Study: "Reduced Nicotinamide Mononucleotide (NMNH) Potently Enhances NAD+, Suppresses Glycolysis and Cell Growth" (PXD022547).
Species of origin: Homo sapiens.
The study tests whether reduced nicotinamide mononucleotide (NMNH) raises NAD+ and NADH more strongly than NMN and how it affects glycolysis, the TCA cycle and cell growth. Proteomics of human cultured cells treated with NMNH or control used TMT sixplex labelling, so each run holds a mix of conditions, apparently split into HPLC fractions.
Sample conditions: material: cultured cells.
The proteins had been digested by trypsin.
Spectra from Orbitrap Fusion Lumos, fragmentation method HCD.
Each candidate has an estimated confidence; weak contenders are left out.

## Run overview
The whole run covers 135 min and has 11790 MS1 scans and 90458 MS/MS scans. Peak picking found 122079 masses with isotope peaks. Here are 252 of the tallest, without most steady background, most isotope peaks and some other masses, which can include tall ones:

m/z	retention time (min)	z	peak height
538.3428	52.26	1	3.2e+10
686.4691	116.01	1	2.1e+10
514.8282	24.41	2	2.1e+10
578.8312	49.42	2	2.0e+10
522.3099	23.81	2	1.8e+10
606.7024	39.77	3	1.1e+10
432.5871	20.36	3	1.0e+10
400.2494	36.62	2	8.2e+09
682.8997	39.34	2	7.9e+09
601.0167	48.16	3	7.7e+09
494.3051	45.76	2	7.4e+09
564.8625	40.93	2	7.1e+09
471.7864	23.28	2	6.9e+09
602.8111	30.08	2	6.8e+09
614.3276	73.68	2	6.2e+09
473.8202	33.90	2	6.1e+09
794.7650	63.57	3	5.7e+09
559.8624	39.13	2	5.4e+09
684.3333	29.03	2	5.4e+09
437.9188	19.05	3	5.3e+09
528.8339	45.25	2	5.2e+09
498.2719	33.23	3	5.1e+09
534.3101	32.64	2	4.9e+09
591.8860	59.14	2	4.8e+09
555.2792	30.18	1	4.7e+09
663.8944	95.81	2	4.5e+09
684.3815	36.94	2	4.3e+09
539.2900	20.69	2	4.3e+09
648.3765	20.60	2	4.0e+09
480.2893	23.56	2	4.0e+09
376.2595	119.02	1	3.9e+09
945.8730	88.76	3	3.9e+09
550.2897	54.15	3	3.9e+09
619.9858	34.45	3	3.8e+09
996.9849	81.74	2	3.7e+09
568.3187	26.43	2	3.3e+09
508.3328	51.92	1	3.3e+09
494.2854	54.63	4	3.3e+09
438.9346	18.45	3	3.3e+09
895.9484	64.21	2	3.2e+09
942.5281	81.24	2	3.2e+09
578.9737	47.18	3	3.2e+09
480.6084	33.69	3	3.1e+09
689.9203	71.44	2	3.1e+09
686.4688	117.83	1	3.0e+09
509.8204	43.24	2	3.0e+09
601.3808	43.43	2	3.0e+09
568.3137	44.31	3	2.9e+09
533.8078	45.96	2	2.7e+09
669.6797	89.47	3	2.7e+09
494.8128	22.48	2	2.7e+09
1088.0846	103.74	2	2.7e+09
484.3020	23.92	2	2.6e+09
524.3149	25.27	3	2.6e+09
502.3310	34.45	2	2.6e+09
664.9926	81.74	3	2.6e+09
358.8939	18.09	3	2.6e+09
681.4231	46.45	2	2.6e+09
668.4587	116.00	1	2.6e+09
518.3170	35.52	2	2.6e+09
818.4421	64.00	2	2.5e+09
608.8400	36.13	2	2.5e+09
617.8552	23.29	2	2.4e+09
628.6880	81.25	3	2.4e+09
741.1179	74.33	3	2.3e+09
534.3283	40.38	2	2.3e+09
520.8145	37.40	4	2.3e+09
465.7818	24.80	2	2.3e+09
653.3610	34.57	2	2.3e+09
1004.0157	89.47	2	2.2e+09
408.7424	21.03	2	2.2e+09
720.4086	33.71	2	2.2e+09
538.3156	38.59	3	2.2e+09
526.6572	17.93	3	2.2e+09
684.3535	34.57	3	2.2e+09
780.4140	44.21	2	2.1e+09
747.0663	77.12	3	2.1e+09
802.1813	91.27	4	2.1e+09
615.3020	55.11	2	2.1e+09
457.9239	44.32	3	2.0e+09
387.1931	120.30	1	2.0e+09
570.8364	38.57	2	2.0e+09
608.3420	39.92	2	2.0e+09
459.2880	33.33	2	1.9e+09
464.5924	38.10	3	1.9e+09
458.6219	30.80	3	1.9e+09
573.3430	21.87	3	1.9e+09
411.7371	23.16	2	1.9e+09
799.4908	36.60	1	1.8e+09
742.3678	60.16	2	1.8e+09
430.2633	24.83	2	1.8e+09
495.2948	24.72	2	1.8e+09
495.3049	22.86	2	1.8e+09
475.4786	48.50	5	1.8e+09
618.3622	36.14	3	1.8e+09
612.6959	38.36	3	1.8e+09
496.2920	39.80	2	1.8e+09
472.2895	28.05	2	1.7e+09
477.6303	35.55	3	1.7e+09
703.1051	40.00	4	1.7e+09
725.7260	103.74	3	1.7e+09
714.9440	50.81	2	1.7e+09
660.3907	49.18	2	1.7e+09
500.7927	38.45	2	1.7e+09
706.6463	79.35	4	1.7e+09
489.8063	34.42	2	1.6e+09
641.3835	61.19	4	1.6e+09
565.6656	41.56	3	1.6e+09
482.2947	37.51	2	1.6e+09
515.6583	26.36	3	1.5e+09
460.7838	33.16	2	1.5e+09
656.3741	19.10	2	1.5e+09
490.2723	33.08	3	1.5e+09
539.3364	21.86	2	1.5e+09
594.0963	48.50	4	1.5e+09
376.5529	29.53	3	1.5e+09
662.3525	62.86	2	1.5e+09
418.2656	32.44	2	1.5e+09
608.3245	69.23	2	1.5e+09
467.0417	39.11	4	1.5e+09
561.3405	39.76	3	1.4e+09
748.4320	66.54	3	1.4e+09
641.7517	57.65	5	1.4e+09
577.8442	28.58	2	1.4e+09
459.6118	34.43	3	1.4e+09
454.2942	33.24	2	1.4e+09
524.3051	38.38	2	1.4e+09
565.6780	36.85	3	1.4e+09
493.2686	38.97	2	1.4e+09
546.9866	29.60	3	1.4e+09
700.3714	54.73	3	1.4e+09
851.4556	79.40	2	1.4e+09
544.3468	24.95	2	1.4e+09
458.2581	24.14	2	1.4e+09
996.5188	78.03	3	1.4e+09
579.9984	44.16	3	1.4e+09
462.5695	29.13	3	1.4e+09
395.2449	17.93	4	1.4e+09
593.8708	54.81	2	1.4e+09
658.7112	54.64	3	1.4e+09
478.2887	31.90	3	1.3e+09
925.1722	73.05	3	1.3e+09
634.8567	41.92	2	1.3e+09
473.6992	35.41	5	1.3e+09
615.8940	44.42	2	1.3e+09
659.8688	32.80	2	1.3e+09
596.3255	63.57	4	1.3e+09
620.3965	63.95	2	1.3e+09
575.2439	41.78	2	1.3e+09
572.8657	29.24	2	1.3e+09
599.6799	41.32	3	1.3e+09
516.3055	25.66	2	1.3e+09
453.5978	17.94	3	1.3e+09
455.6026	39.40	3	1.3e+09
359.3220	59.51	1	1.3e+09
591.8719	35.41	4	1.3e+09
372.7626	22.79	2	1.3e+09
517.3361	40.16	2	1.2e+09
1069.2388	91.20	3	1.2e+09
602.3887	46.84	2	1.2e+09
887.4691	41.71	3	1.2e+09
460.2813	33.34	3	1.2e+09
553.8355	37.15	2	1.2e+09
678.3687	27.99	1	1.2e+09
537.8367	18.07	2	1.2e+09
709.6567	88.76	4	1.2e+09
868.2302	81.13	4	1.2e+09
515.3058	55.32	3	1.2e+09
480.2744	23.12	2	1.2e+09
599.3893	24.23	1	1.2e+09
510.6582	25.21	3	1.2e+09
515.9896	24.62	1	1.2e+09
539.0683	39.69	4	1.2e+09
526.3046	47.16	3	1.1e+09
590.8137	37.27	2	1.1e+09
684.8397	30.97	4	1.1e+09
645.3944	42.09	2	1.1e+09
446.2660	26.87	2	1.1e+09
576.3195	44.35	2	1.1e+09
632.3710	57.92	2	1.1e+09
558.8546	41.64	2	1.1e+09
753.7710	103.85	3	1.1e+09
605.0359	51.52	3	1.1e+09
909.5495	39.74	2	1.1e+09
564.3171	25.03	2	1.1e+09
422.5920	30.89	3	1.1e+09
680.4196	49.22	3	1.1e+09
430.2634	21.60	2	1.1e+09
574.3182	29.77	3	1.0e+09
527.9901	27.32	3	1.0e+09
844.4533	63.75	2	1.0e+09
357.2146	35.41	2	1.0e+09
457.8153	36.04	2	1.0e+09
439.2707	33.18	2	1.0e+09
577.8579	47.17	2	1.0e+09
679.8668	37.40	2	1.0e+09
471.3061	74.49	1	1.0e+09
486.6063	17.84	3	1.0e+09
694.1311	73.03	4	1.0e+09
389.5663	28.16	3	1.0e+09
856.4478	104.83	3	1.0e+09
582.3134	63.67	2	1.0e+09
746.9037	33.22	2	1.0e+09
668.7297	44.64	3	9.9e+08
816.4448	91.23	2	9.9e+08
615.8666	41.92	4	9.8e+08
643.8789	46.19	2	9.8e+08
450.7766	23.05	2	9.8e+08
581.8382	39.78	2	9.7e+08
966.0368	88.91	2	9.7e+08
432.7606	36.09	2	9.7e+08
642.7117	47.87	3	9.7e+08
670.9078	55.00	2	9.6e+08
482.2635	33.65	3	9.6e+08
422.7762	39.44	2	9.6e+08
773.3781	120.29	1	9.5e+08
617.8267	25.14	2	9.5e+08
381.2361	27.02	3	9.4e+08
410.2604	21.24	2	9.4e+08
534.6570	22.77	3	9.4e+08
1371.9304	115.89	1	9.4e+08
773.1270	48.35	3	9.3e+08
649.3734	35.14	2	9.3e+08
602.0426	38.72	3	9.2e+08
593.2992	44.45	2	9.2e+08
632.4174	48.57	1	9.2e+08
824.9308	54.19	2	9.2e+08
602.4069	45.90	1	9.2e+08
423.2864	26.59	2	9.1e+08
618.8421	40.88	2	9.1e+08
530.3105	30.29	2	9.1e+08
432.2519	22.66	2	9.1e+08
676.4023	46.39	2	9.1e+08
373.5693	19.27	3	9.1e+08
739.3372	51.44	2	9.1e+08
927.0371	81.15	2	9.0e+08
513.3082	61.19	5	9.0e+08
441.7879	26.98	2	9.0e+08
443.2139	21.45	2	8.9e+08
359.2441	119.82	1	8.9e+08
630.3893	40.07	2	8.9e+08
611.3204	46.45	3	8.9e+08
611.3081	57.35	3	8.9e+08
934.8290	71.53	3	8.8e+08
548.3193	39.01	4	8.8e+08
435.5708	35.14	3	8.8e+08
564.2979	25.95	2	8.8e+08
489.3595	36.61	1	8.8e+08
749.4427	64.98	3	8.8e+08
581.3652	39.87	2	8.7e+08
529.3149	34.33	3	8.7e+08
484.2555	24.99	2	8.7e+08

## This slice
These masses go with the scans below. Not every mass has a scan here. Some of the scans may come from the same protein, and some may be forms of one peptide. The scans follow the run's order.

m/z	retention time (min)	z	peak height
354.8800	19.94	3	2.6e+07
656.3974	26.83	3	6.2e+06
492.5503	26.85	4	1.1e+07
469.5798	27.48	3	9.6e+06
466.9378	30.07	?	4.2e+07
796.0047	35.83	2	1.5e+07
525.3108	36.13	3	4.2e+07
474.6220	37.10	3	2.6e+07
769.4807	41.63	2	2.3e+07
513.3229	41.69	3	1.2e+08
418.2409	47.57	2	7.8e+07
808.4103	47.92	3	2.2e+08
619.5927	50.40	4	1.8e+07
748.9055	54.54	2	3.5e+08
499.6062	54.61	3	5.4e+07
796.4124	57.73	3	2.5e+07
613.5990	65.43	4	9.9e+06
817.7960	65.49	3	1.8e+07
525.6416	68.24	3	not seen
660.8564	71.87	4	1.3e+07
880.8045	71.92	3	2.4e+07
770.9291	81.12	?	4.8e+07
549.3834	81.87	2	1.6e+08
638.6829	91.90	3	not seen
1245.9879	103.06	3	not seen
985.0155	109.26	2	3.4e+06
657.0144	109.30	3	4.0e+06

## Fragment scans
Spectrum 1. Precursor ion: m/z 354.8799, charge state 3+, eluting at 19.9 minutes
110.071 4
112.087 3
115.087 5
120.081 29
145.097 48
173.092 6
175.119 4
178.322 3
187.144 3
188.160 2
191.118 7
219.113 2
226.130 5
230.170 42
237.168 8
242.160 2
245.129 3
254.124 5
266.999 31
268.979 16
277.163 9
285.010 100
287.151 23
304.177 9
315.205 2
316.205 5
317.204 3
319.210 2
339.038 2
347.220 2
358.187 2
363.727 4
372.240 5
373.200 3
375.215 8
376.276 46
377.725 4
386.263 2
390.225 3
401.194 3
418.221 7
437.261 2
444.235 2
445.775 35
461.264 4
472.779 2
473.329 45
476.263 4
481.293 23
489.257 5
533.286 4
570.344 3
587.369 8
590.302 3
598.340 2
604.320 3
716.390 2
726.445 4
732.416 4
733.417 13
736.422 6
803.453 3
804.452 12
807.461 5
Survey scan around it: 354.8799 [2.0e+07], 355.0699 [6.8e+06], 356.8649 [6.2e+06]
Interpretation: TAFRNPK[TMT6plex], probability 0.99
Protein: Glycogen debranching enzyme (AGL, P35573)
Assigned peaks: 112.087 imm R-NH3; 120.081 imm F; 145.097 a(2); 173.092 b(2); 191.118 AF-CO internal; 219.113 AF internal; 230.170 whole tag; 237.168 y(2)(2+); 304.177 FR internal; 363.727 y(4)-NH3(2+); 372.240 y(4)(2+); 375.215 AFR internal; 376.276 y(1); 418.221 FRN internal; 437.261 y(5)-NH3(2+); 445.775 y(5)(2+); 472.779 y(6)-NH3(2+); 473.329 y(2); 476.263 b(4); 481.293 y(6)(2+); 489.257 AFRN internal; 570.344 y(3)-NH3; 587.369 y(3); 590.302 b(5); 726.445 y(4)-NH3

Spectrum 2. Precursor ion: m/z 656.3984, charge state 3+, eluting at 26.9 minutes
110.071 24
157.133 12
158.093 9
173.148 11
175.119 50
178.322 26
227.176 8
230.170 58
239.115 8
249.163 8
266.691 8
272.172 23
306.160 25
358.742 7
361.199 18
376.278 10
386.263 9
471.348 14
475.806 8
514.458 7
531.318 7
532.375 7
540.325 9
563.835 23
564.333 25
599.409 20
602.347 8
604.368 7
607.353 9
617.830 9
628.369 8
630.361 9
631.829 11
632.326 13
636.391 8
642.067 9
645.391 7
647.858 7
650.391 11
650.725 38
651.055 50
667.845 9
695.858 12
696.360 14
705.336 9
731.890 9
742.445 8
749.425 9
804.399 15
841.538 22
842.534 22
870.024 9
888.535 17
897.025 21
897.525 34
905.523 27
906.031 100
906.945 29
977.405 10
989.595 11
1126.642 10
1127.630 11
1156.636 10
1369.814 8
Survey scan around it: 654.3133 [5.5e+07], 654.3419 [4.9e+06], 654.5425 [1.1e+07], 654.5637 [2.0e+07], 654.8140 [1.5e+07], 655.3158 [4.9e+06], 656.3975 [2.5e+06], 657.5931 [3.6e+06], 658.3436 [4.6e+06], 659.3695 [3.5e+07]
Interpretation: LK[TMT6plex]QIEHTLNEK[TMT6plex]R, probability 0.99
Protein: cAMP-dependent protein kinase catalytic subunit alpha (PRKACA, P17612) (or a close relative)
Assigned peaks: 110.071 imm H; 158.093 y(1)-NH3; 175.119 y(1); 227.176 b(2)-H2O(2+); 230.170 whole tag; 266.691 y(2)(2+); 471.348 b(2); 531.318 b(7)-H2O(2+); 532.375 y(2); 540.325 b(7)(2+); 563.835 y(7)(2+); 564.333 y(7)(2+) 13C; 599.409 b(3); 650.391 parent-H2O(3+); 650.725 parent-NH3(3+); 651.055 parent-NH3(3+) 13C; 841.538 b(5); 842.534 b(5) 13C; 888.535 y(5); 897.025 b(11)(2+); 897.525 b(11)(2+) 13C; 989.595 y(6); 1126.642 y(7)

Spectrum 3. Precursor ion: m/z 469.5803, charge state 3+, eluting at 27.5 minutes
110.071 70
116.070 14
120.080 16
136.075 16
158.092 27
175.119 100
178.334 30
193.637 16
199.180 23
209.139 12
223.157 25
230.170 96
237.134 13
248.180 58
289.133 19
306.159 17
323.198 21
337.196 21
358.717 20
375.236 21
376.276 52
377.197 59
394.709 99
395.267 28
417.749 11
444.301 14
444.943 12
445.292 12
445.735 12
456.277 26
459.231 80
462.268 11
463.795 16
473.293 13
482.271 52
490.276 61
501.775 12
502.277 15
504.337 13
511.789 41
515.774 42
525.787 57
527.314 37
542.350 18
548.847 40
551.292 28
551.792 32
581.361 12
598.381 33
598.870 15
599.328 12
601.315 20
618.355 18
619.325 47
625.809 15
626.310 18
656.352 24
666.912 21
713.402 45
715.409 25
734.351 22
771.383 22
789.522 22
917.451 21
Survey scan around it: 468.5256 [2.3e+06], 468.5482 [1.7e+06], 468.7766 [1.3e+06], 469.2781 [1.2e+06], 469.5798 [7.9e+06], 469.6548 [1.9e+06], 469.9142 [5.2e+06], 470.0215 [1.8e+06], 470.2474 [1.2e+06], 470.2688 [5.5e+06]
Interpretation: [TMT6plex]-RSAEDELAMR, probability 0.99
Protein: Exosome complex component RRP4 (EXOSC2, Q13868)
Assigned peaks: 158.092 y(1)-NH3; 175.119 y(1); 193.637 b(1)(2+); 230.170 whole tag; 237.134 y(4)-NH3(2+); 289.133 y(2)-NH3; 306.159 y(2); 337.196 b(4)(2+); 377.197 y(3); 394.709 b(5)(2+); 456.277 b(2)-NH3; 459.231 b(6)(2+); 490.276 y(4); 515.774 b(7)(2+); 527.314 b(3)-NH3; 551.292 b(8)(2+); 551.792 b(8)(2+) 13C; 601.315 y(5)-H2O; 619.325 y(5); 656.352 b(4)-NH3; 734.351 y(6); 771.383 b(5)-NH3; 917.451 b(6)

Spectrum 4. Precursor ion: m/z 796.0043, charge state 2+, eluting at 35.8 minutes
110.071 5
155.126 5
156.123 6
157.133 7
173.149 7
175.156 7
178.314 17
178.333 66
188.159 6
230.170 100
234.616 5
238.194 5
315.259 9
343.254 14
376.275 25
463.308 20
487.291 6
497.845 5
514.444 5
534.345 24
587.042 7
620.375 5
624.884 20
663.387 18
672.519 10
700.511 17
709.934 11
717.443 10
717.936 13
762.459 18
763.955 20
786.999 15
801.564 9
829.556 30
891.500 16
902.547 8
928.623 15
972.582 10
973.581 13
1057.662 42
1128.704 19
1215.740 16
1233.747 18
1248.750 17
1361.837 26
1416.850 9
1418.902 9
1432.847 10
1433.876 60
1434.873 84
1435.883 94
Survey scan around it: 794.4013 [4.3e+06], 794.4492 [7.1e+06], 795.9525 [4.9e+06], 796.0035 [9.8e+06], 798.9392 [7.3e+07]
Interpretation: [TMT6plex]-LK[TMT6plex]EVEASK[TMT6plex], probability 0.99
Protein: Protein kinase C and casein kinase substrate in neurons protein 3 (PACSIN3, Q9UKS6)
Assigned peaks: 230.170 whole tag; 315.259 a(1); 343.254 b(1); 376.275 y(1); 463.308 y(2); 534.345 y(3); 624.884 y(7)(2+); 663.387 y(4); 672.519 a(2); 700.511 b(2); 762.459 y(5); 786.999 parent-H2O(2+); 801.564 a(3); 829.556 b(3); 891.500 y(6); 928.623 b(4); 1057.662 b(5); 1128.704 b(6); 1215.740 b(7); 1248.750 y(7)

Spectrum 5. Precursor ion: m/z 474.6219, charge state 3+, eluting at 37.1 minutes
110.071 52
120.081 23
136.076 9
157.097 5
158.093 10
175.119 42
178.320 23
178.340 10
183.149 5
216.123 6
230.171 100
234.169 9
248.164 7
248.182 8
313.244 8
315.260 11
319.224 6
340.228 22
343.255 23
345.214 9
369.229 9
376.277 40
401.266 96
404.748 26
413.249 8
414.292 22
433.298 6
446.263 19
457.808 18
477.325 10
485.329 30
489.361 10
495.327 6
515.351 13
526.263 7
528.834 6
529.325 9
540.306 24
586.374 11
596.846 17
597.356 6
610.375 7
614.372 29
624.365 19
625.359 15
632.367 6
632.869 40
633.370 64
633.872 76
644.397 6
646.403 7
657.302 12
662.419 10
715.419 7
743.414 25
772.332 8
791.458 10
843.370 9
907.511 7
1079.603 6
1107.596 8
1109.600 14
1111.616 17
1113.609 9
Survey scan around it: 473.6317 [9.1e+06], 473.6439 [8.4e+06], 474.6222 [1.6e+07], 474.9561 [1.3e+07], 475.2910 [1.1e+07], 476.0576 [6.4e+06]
Interpretation: [TMT6plex]-LAAEEFK[TMT6plex]R, probability 0.99
Protein: Citron Rho-interacting kinase (CIT, O14578)
Assigned peaks: 120.081 imm F; 158.093 y(1)-NH3; 175.119 y(1); 230.171 whole tag; 315.260 a(1); 340.228 y(3)(2+); 343.255 b(1); 404.748 y(4)(2+); 414.292 b(2); 485.329 b(3); 515.351 y(2)-NH3; 540.306 y(7)(2+); 586.374 a(4); 614.372 b(4); 662.419 y(3)-NH3; 715.419 a(5); 743.414 b(5); 791.458 y(4)-NH3; 1079.603 y(7)

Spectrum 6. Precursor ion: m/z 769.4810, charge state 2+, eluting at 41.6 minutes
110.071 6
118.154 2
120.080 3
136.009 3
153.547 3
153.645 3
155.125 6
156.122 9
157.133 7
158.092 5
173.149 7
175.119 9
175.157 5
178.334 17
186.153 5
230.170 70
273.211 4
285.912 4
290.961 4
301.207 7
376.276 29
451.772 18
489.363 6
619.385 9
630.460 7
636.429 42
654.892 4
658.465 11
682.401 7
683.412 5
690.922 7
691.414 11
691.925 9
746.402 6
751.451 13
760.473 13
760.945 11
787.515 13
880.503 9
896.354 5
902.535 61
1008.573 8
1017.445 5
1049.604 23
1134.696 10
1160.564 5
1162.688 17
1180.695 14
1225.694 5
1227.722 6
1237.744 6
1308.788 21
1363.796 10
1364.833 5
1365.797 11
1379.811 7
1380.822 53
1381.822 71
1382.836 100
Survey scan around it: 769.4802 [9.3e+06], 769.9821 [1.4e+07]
Interpretation: [TMT6plex]-AK[TMT6plex]EDFLK[TMT6plex], probability 0.99
Protein: cAMP-dependent protein kinase catalytic subunit alpha (PRKACA, P17612) (or a close relative)
Assigned peaks: 120.080 imm F; 230.170 whole tag; 273.211 a(1); 301.207 b(1); 376.276 y(1); 451.772 b(4)(2+); 489.363 y(2); 619.385 y(6)(2+); 636.429 y(3); 658.465 b(2); 751.451 y(4); 760.473 parent-H2O(2+); 787.515 b(3); 880.503 y(5); 902.535 b(4); 1049.604 b(5); 1134.696 a(6); 1162.688 b(6)

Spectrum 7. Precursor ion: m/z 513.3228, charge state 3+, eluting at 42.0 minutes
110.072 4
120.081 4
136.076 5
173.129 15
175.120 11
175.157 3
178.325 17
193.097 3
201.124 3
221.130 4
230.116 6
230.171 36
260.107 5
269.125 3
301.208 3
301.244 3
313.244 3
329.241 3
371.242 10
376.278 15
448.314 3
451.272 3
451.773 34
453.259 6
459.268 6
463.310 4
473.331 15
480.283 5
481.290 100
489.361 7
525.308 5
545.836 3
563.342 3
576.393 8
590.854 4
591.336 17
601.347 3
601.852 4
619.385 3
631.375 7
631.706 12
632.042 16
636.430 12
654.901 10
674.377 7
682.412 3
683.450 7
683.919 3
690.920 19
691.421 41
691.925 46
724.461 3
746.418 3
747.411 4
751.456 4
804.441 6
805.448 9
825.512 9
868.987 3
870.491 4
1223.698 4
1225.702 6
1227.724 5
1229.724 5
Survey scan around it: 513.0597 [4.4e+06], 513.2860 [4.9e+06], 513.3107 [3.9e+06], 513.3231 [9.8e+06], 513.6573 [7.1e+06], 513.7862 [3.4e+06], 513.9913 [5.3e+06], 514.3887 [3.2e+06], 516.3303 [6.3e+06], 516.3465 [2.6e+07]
Same neutral mass as scan 6, at another charge and at about the same time. Recurring here: scan 6's b(1), b(4)(2+), y(1), y(2), y(3), y(4) and y(6)(2+).
Interpretation: [TMT6plex]-AK[TMT6plex]EDFLK[TMT6plex], probability 0.90
Protein: cAMP-dependent protein kinase catalytic subunit alpha (PRKACA, P17612) (or a close relative)
Assigned peaks: 120.081 imm F; 230.171 whole tag; 301.208 b(1); 376.278 y(1); 451.773 b(4)(2+); 489.361 y(2); 525.308 b(5)(2+); 619.385 y(6)(2+); 636.430 y(3); 751.456 y(4)

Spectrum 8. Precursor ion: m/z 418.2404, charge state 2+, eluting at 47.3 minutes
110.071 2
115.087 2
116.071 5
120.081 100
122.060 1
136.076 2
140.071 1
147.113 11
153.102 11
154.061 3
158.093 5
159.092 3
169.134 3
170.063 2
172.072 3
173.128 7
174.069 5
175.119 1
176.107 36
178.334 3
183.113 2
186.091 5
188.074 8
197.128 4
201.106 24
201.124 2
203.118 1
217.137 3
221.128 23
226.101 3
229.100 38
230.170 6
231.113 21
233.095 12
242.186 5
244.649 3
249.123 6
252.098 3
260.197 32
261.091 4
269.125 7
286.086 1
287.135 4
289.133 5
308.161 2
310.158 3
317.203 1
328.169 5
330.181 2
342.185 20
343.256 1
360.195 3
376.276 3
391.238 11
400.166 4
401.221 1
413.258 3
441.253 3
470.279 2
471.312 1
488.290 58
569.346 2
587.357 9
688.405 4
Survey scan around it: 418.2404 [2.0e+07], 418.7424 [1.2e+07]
Interpretation: none found

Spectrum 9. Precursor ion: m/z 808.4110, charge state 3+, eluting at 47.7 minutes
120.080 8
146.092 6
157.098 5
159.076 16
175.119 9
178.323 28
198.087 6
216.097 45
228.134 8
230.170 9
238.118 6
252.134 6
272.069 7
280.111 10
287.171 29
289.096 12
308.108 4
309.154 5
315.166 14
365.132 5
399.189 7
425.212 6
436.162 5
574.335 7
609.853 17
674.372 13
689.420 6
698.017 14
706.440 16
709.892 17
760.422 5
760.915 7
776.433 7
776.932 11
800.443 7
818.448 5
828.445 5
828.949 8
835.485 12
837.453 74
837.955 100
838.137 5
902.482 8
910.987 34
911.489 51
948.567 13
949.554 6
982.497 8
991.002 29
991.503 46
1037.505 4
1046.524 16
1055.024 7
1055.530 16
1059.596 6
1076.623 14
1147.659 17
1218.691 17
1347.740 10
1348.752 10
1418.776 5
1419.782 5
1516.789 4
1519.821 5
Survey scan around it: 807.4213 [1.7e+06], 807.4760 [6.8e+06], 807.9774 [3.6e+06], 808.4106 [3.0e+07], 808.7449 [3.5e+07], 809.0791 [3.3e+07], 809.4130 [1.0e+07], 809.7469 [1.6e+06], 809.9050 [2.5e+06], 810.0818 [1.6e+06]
Interpretation: unassigned

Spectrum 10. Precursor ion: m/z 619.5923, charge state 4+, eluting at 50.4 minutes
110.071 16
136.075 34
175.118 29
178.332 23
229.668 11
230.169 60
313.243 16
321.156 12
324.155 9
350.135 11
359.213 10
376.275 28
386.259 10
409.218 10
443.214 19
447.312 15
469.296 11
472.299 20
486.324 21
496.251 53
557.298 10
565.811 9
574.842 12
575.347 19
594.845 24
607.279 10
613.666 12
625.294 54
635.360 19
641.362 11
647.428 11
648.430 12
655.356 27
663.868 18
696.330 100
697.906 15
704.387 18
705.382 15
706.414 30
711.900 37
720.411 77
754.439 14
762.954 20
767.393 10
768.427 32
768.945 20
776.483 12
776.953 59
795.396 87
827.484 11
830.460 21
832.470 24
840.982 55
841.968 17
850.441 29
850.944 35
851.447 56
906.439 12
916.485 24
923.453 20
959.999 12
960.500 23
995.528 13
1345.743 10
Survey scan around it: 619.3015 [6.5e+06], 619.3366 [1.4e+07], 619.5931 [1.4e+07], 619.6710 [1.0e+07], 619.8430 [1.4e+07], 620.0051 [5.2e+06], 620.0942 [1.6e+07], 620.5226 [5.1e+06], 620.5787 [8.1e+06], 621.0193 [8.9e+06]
Interpretation: QK[TMT6plex]ASGDSARPVLLQVAESAYR, probability 0.99
Protein: Electrogenic aspartate/glutamate antiporter SLC25A13, mitochondrial (SLC25A13, Q9UJS0)
Assigned peaks: 136.075 imm Y; 175.118 y(1); 230.169 whole tag; 321.156 y(2)-NH3; 409.218 y(3); 469.296 b(2)-NH3; 486.324 b(2); 496.251 y(4); 557.298 b(9)-NH3(2+); 565.811 b(9)(2+); 607.279 y(5)-H2O; 625.294 y(5); 655.356 b(11)-NH3(2+); 663.868 b(11)(2+); 696.330 y(6); 711.900 b(12)-NH3(2+); 720.411 b(12)(2+); 776.953 b(13)(2+); 795.396 y(7); 830.460 y(15)(2+); 832.470 b(14)-NH3(2+); 840.982 b(14)(2+); 906.439 y(8)-NH3; 916.485 y(17)(2+); 923.453 y(8); 959.999 y(18)(2+); 960.500 y(18)(2+) 13C; 995.528 y(19)(2+); 1345.743 y(12)

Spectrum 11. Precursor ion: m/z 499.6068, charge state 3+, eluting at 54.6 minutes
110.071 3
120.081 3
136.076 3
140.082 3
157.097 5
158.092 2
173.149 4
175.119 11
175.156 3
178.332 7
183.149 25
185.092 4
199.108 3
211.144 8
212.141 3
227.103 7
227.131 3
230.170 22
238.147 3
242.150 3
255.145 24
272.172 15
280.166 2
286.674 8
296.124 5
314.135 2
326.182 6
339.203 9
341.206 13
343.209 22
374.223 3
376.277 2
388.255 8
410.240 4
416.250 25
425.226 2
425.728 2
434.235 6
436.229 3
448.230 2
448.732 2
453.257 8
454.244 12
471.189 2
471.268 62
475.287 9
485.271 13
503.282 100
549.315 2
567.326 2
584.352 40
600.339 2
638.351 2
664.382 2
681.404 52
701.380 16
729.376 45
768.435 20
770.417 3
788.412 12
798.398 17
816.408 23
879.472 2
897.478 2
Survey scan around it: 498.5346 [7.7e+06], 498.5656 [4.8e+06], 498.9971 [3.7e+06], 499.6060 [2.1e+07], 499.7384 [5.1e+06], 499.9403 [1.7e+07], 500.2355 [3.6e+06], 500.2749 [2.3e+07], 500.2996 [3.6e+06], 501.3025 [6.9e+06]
Interpretation: [TMT6plex]-WSPESPLQAPR, probability 0.99
Protein: Procollagen galactosyltransferase 1 (COLGALT1, Q8NBJ5)
Assigned peaks: 157.097 SP-CO internal; 158.092 y(1)-NH3; 175.119 y(1); 183.149 PL-CO internal; 185.092 SP internal; 199.108 PE-CO internal; 211.144 PL internal; 227.103 PE internal; 230.170 whole tag; 242.150 LQ internal; 255.145 y(2)-NH3; 272.172 y(2); 296.124 SPE-H2O internal; 314.135 SPE internal; 326.182 y(3)-NH3; 339.203 PLQ internal; 341.206 y(6)(2+); 343.209 y(3); 388.255 a(1); 410.240 PLQA internal; 416.250 b(1); 453.257 y(4)-H2O; 454.244 y(4)-NH3; 471.268 y(4); 475.287 a(2); 485.271 b(2)-H2O; 503.282 b(2); 567.326 y(5)-NH3; 584.352 y(5); 600.339 b(3); 664.382 y(6)-NH3; 681.404 y(6); 701.380 a(4); 729.376 b(4); 768.435 y(7); 788.412 a(5); 798.398 b(5)-H2O; 816.408 b(5); 879.472 y(8)-H2O; 897.478 y(8)

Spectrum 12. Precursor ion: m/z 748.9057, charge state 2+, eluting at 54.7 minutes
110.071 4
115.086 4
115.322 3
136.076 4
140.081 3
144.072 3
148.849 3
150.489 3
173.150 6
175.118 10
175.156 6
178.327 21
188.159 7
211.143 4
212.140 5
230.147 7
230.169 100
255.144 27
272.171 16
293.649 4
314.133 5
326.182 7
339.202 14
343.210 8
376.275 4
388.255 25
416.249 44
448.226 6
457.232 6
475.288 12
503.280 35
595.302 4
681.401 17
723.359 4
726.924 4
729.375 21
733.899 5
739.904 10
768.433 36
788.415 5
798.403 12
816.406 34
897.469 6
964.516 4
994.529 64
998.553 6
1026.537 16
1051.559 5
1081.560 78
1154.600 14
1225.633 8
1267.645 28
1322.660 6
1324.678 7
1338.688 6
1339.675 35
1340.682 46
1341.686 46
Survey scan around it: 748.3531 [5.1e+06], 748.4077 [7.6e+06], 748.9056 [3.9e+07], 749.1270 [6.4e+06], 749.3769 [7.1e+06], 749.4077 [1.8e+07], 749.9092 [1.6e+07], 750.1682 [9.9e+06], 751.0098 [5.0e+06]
The same neutral mass as scan 11, at another charge and at about the same time. Recurring here: that scan's b(4), b(5), y(1), y(2), y(3), y(6), y(7) and y(8).
Interpretation: [TMT6plex]-WSPESPLQAPR, probability 0.99
Protein: Procollagen galactosyltransferase 1 (COLGALT1, Q8NBJ5)
Assigned peaks: 175.118 y(1); 211.143 PL internal; 230.169 whole tag; 255.144 y(2)-NH3; 272.171 y(2); 314.133 SPE internal; 326.182 y(3)-NH3; 339.202 PLQ internal; 343.210 y(3); 388.255 a(1); 416.249 b(1); 475.288 a(2); 503.280 b(2); 681.401 y(6); 729.375 b(4); 739.904 parent-H2O(2+); 768.433 y(7); 788.415 a(5); 798.403 b(5)-H2O; 816.406 b(5); 897.469 y(8); 994.529 y(9); 998.553 a(7); 1026.537 b(7); 1081.560 y(10); 1154.600 b(8); 1225.633 b(9)

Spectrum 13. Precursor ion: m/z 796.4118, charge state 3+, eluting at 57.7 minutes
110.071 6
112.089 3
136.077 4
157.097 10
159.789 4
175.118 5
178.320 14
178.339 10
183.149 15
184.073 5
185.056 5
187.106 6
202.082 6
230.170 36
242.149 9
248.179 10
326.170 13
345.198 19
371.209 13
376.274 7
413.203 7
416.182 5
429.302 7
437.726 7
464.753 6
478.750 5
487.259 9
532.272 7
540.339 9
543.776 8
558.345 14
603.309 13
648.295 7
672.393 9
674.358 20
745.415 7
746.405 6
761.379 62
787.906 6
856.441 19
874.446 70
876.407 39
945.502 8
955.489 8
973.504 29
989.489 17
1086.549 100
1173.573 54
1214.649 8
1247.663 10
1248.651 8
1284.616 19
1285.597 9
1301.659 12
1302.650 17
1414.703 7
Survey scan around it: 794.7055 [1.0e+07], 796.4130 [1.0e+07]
Interpretation: EAK[TMT6plex]NSDVLQSPLDSAARDEL, probability 0.99
Protein: Procollagen galactosyltransferase 1 (COLGALT1, Q8NBJ5)
Assigned peaks: 184.073 NS-H2O internal; 202.082 NS internal; 230.170 whole tag; 242.149 LQ internal; 326.170 PLD internal; 371.209 b(5)-H2O(2+); 413.203 SPLD internal; 429.302 AK[TMT6plex] internal; 437.726 b(6)(2+); 478.750 b(7)-NH3(2+); 487.259 b(7)(2+); 532.272 y(4); 540.339 b(3)-H2O; 543.776 y(10)(2+); 558.345 b(3); 603.309 y(5); 672.393 b(4); 674.358 y(6); 761.379 y(7); 856.441 b(6)-H2O; 874.446 b(6); 876.407 y(8); 955.489 b(7)-H2O; 973.504 b(7); 989.489 y(9); 1086.549 y(10); 1173.573 y(11); 1214.649 b(9); 1284.616 y(12)-NH3; 1414.703 y(13)

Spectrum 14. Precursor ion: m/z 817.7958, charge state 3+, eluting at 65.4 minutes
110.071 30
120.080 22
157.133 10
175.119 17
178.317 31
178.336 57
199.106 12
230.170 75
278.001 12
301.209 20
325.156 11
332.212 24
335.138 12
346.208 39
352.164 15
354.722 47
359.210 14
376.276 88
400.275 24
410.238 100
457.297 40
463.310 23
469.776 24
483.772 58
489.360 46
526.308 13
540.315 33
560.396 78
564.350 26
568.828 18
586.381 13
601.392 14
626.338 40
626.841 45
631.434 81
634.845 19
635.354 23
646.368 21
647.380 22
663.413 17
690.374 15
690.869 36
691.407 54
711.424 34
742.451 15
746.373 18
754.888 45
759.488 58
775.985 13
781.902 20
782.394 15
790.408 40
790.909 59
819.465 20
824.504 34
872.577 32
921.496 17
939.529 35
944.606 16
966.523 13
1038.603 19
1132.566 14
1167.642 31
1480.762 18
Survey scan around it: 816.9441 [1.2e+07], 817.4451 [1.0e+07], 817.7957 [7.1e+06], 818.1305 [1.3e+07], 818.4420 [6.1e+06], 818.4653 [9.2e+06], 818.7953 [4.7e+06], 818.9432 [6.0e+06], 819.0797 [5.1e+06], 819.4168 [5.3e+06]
Interpretation: [TMT6plex]-AVGPHQFLGDQEAIQAAIK[TMT6plex], probability 0.99
Protein: Bisphosphoglycerate mutase (BPGM, P07738)
Assigned peaks: 110.071 imm H; 120.080 imm F; 230.170 whole tag; 301.209 b(1); 346.208 b(5)(2+); 376.276 y(1); 400.275 b(2); 410.238 b(6)(2+); 457.297 b(3); 483.772 b(7)(2+); 489.360 y(2); 540.315 b(8)(2+); 560.396 y(3); 568.828 b(9)(2+); 626.338 b(10)(2+); 626.841 b(10)(2+) 13C; 631.434 y(4); 663.413 a(5); 690.374 b(11)(2+); 691.407 b(5); 746.373 b(12)-NH3(2+); 754.888 b(12)(2+); 759.488 y(5); 781.902 b(13)-NH3(2+); 790.408 b(13)(2+); 790.909 b(13)(2+) 13C; 819.465 b(6); 872.577 y(6)

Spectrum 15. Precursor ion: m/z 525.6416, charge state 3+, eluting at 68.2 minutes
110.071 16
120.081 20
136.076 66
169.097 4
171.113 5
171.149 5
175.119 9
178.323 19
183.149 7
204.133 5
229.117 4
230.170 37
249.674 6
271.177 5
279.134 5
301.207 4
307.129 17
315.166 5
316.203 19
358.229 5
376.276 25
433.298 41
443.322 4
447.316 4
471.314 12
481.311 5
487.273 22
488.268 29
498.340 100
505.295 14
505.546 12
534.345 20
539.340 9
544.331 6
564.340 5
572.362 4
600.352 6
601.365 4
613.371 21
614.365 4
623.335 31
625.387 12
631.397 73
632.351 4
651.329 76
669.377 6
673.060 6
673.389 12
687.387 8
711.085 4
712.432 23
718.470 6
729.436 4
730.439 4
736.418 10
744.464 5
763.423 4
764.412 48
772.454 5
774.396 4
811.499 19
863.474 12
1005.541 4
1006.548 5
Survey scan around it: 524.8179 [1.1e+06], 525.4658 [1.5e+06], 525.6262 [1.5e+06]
Interpretation: [TMT6plex]-SGGGYIVVDPILR, probability 0.99
Protein: Glycogen debranching enzyme (AGL, P35573)
Assigned peaks: 136.076 imm Y; 175.119 y(1); 230.170 whole tag; 249.674 y(4)(2+); 271.177 y(2)-NH3; 481.311 y(4)-NH3; 488.268 b(4); 498.340 y(4); 544.331 y(9)(2+); 613.371 y(5); 623.335 a(5); 651.329 b(5); 712.432 y(6); 736.418 a(6); 764.412 b(6); 811.499 y(7); 863.474 b(7)

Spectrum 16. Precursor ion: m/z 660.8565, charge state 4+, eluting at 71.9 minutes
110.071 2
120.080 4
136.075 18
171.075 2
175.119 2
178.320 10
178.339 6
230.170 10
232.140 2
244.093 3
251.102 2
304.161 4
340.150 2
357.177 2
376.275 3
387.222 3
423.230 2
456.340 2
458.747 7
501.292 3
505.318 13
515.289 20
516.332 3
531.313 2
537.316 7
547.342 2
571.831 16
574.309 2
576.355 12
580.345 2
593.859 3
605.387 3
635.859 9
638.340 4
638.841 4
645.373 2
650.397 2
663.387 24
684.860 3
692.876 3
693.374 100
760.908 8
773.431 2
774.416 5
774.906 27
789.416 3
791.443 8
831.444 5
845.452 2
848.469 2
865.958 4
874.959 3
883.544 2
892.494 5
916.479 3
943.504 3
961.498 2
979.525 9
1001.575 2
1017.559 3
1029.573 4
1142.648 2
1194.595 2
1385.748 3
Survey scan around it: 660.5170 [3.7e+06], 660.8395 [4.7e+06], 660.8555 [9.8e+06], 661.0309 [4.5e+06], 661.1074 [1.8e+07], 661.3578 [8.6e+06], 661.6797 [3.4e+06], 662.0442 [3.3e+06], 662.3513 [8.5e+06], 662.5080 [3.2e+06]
Interpretation: [TMT6plex]-RMEAQALLQDYISTQSAK[TMT6plex]E, probability 0.99
Protein: Alanyl-tRNA editing protein Aarsd1 (AARSD1, Q9BTE6)
Assigned peaks: 136.075 imm Y; 230.170 whole tag; 244.093 QD internal; 357.177 LQD internal; 387.222 y(5)-H2O(2+); 423.230 b(5)(2+); 458.747 b(6)(2+); 505.318 y(2); 515.289 b(7)(2+); 516.332 SAK[TMT6plex] internal; 571.831 b(8)(2+); 576.355 y(3); 635.859 b(9)(2+); 645.373 y(4)-H2O; 663.387 y(4); 684.860 b(10)-NH3(2+); 693.374 b(10)(2+); 773.431 y(5)-H2O; 774.416 y(5)-NH3; 774.906 b(11)(2+); 791.443 y(5); 831.444 b(12)(2+); 845.452 b(5); 865.958 b(13)-H2O(2+); 874.959 b(13)(2+); 892.494 y(6); 916.479 b(6); 979.525 y(7); 1001.575 a(7); 1029.573 b(7); 1142.648 b(8); 1385.748 b(10)

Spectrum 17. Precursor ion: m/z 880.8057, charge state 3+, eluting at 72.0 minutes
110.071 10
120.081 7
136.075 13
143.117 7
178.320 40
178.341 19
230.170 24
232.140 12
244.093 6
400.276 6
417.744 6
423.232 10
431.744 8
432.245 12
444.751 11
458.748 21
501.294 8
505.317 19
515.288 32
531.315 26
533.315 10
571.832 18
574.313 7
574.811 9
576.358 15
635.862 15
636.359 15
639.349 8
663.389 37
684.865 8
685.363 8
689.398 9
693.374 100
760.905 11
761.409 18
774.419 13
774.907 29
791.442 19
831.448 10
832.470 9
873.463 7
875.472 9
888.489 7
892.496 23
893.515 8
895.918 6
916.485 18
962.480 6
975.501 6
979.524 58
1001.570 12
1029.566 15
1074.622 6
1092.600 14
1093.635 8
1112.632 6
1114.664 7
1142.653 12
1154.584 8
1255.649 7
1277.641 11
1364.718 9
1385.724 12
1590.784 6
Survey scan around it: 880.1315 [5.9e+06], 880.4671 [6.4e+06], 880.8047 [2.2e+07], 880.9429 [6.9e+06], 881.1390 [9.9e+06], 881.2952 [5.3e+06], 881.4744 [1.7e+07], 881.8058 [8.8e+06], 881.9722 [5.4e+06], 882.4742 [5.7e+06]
The same neutral mass as scan 16, in a different charge state and at about the same time. The peaks in common include scan 16's b(11)(2+), b(12)(2+), y(2), y(3), y(4), y(5), y(6) and y(7).
Interpretation: [TMT6plex]-RMEAQALLQDYISTQSAK[TMT6plex]E, probability 0.99
Protein: Alanyl-tRNA editing protein Aarsd1 (AARSD1, Q9BTE6)
Assigned peaks: 136.075 imm Y; 230.170 whole tag; 244.093 QD internal; 423.232 b(5)(2+); 458.748 b(6)(2+); 505.317 y(2); 515.288 b(7)(2+); 571.832 b(8)(2+); 576.358 y(3); 635.862 b(9)(2+); 636.359 b(9)(2+) 13C; 663.389 y(4); 684.865 b(10)-NH3(2+); 685.363 b(10)-NH3(2+) 13C; 693.374 b(10)(2+); 774.419 y(5)-NH3; 774.907 b(11)(2+); 791.442 y(5); 831.448 b(12)(2+); 875.472 y(6)-NH3; 888.489 a(6); 892.496 y(6); 916.485 b(6); 979.524 y(7); 1001.570 a(7); 1029.566 b(7); 1092.600 y(8); 1114.664 a(8); 1142.653 b(8); 1385.724 b(10)

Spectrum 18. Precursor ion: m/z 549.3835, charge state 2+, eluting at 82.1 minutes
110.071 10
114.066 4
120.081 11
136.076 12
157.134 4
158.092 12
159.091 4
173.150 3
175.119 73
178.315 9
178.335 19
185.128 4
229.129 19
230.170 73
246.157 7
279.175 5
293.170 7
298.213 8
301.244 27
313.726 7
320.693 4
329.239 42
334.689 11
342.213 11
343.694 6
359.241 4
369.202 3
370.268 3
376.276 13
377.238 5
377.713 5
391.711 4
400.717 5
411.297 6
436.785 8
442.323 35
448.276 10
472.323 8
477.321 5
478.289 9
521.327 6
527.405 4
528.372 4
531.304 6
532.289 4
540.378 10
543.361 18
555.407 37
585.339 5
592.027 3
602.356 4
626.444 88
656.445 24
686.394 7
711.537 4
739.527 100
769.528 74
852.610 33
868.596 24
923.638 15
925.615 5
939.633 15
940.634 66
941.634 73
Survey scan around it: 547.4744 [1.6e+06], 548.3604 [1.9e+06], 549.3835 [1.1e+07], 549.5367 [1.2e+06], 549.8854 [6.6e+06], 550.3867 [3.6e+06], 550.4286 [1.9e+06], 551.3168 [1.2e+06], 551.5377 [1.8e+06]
Interpretation: [TMT6plex]-VLIALLAR, probability 0.99
Protein: Procollagen galactosyltransferase 1 (COLGALT1, Q8NBJ5)
Assigned peaks: 157.134 IA-CO internal; 158.092 y(1)-NH3; 175.119 y(1); 185.128 IA internal; 229.129 y(2)-NH3; 230.170 whole tag; 246.157 y(2); 298.213 LIA internal; 301.244 a(1); 329.239 b(1); 342.213 y(3)-NH3; 359.241 y(3); 411.297 LIAL internal; 442.323 b(2); 472.323 y(4); 540.378 parent-H2O(2+); 543.361 y(5); 555.407 b(3); 626.444 b(4); 656.445 y(6); 711.537 a(5); 739.527 b(5); 769.528 y(7); 852.610 b(6)

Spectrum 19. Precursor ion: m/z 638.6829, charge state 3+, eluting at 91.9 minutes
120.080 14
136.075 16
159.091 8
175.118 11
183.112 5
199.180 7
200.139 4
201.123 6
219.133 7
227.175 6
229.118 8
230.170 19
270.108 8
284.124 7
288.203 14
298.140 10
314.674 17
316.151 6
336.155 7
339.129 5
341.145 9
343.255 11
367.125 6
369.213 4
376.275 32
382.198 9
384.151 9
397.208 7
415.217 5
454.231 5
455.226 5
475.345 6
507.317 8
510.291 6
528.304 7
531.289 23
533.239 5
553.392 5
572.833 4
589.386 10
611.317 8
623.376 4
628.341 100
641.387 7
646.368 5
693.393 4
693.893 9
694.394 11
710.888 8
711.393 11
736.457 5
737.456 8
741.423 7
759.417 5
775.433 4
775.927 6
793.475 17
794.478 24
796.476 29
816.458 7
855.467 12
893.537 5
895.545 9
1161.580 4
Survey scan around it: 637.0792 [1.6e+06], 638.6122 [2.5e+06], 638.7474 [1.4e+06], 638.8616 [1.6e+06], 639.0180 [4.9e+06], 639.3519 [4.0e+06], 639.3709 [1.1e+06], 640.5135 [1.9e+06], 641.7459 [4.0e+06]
Interpretation: LDSVLLLSSMNLPGGELR, probability 0.99
Protein: Exosome complex component RRP4 (EXOSC2, Q13868)
Assigned peaks: 175.118 y(1); 201.123 a(2); 229.118 b(2); 288.203 y(2); 298.140 b(3)-H2O; 314.674 y(6)(2+); 316.151 b(3); 341.145 PGGE internal; 397.208 b(4)-H2O; 415.217 b(4); 454.231 PGGEL internal; 510.291 b(5)-H2O; 528.304 b(5); 531.289 y(5); 611.317 y(6)-NH3; 623.376 b(6)-H2O; 628.341 y(6); 641.387 b(6); 736.457 b(7)-H2O; 741.423 y(7); 855.467 y(8)

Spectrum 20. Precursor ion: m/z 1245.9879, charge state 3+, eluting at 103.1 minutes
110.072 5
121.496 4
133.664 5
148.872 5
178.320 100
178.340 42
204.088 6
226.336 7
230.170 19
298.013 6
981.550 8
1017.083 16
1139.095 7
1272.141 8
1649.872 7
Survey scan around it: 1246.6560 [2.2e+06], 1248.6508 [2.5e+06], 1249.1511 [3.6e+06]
Interpretation: no reliable match

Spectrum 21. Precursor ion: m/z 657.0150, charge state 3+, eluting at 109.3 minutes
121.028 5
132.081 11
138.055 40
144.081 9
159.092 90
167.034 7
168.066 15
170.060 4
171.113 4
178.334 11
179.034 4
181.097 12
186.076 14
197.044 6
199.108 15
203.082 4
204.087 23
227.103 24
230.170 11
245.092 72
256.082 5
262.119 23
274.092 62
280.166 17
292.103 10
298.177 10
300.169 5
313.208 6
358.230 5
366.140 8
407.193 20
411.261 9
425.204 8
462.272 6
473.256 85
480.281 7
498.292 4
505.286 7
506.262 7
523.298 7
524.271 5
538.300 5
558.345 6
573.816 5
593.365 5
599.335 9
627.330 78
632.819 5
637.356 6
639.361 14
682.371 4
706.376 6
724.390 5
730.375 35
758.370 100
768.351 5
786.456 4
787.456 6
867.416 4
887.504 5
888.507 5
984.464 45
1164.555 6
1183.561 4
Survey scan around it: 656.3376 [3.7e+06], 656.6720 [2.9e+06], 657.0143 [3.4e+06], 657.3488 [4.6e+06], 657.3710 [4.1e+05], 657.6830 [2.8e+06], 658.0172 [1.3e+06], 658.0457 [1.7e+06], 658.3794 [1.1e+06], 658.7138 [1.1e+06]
Interpretation: [TMT6plex]-GADPGMPEPTVLSLLWG, probability 0.99
Protein: Mitochondrial import receptor subunit TOM7 homolog (TOMM7, Q9P0U1)
Assigned peaks: 159.092 imm W; 171.113 PT-CO internal; 181.097 PT-H2O internal; 199.108 PT internal; 227.103 PE internal; 230.170 whole tag; 262.119 y(2); 280.166 PTV-H2O internal; 298.177 PTV internal; 300.169 LW internal; 358.230 b(2); 411.261 PTVL internal; 425.204 PEPT internal; 473.256 b(3); 498.292 PTVLS internal; 524.271 PEPTV internal; 599.335 a(5); 627.330 b(5); 637.356 PEPTVL internal; 730.375 a(6); 758.370 b(6); 984.464 b(8); 1164.555 b(10)-H2O

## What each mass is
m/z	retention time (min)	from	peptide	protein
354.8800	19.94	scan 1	TAFRNPK[TMT6plex]	AGL
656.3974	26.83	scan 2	LK[TMT6plex]QIEHTLNEK[TMT6plex]R	PRKACA (or a close relative)
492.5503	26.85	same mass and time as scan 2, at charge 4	LK[TMT6plex]QIEHTLNEK[TMT6plex]R	PRKACA (or a close relative)
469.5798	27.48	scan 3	[TMT6plex]-RSAEDELAMR	EXOSC2
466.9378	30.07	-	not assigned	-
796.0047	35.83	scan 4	[TMT6plex]-LK[TMT6plex]EVEASK[TMT6plex]	PACSIN3
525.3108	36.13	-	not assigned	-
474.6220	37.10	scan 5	[TMT6plex]-LAAEEFK[TMT6plex]R	CIT
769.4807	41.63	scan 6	[TMT6plex]-AK[TMT6plex]EDFLK[TMT6plex]	PRKACA (or a close relative)
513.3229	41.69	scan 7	[TMT6plex]-AK[TMT6plex]EDFLK[TMT6plex]	PRKACA (or a close relative)
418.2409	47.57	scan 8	not assigned	-
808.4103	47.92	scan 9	not assigned	-
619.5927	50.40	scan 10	QK[TMT6plex]ASGDSARPVLLQVAESAYR	SLC25A13
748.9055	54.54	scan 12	[TMT6plex]-WSPESPLQAPR	COLGALT1
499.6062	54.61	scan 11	[TMT6plex]-WSPESPLQAPR	COLGALT1
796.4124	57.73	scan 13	EAK[TMT6plex]NSDVLQSPLDSAARDEL	COLGALT1
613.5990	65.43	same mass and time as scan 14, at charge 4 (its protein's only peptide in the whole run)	[TMT6plex]-AVGPHQFLGDQEAIQAAIK[TMT6plex]	BPGM (rests on one peptide)
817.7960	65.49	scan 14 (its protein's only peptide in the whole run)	[TMT6plex]-AVGPHQFLGDQEAIQAAIK[TMT6plex]	BPGM (rests on one peptide)
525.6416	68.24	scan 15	[TMT6plex]-SGGGYIVVDPILR	AGL
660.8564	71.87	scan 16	[TMT6plex]-RMEAQALLQDYISTQSAK[TMT6plex]E	AARSD1
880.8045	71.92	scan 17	[TMT6plex]-RMEAQALLQDYISTQSAK[TMT6plex]E	AARSD1
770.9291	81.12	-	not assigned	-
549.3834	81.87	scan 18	[TMT6plex]-VLIALLAR	COLGALT1
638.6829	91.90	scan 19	LDSVLLLSSMNLPGGELR	EXOSC2
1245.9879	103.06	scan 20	not assigned	-
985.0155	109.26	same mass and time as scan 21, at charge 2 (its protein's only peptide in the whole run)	[TMT6plex]-GADPGMPEPTVLSLLWG	TOMM7 (rests on one peptide)
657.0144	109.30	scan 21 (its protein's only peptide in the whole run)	[TMT6plex]-GADPGMPEPTVLSLLWG	TOMM7 (rests on one peptide)

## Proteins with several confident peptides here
- Scans 1 and 15: 2 peptides of Glycogen debranching enzyme (AGL, P35573). These scans cover residues 102-114 and 749-755 of its 1532 residues.
- Scans 2, 6 and 7: 2 peptides of cAMP-dependent protein kinase catalytic subunit alpha (PRKACA, P17612). These scans cover residues 23-29 and 83-94 of its 351 residues. Each could also come from a close relative.
- Scans 3 and 19: 2 peptides of Exosome complex component RRP4 (EXOSC2, Q13868). These scans cover residues 104-121 and 123-132 of its 293 residues.
- Scans 11, 12, 13 and 18: 3 peptides of Procollagen galactosyltransferase 1 (COLGALT1, Q8NBJ5). These scans cover residues 43-61 and 603-622 of its 622 residues.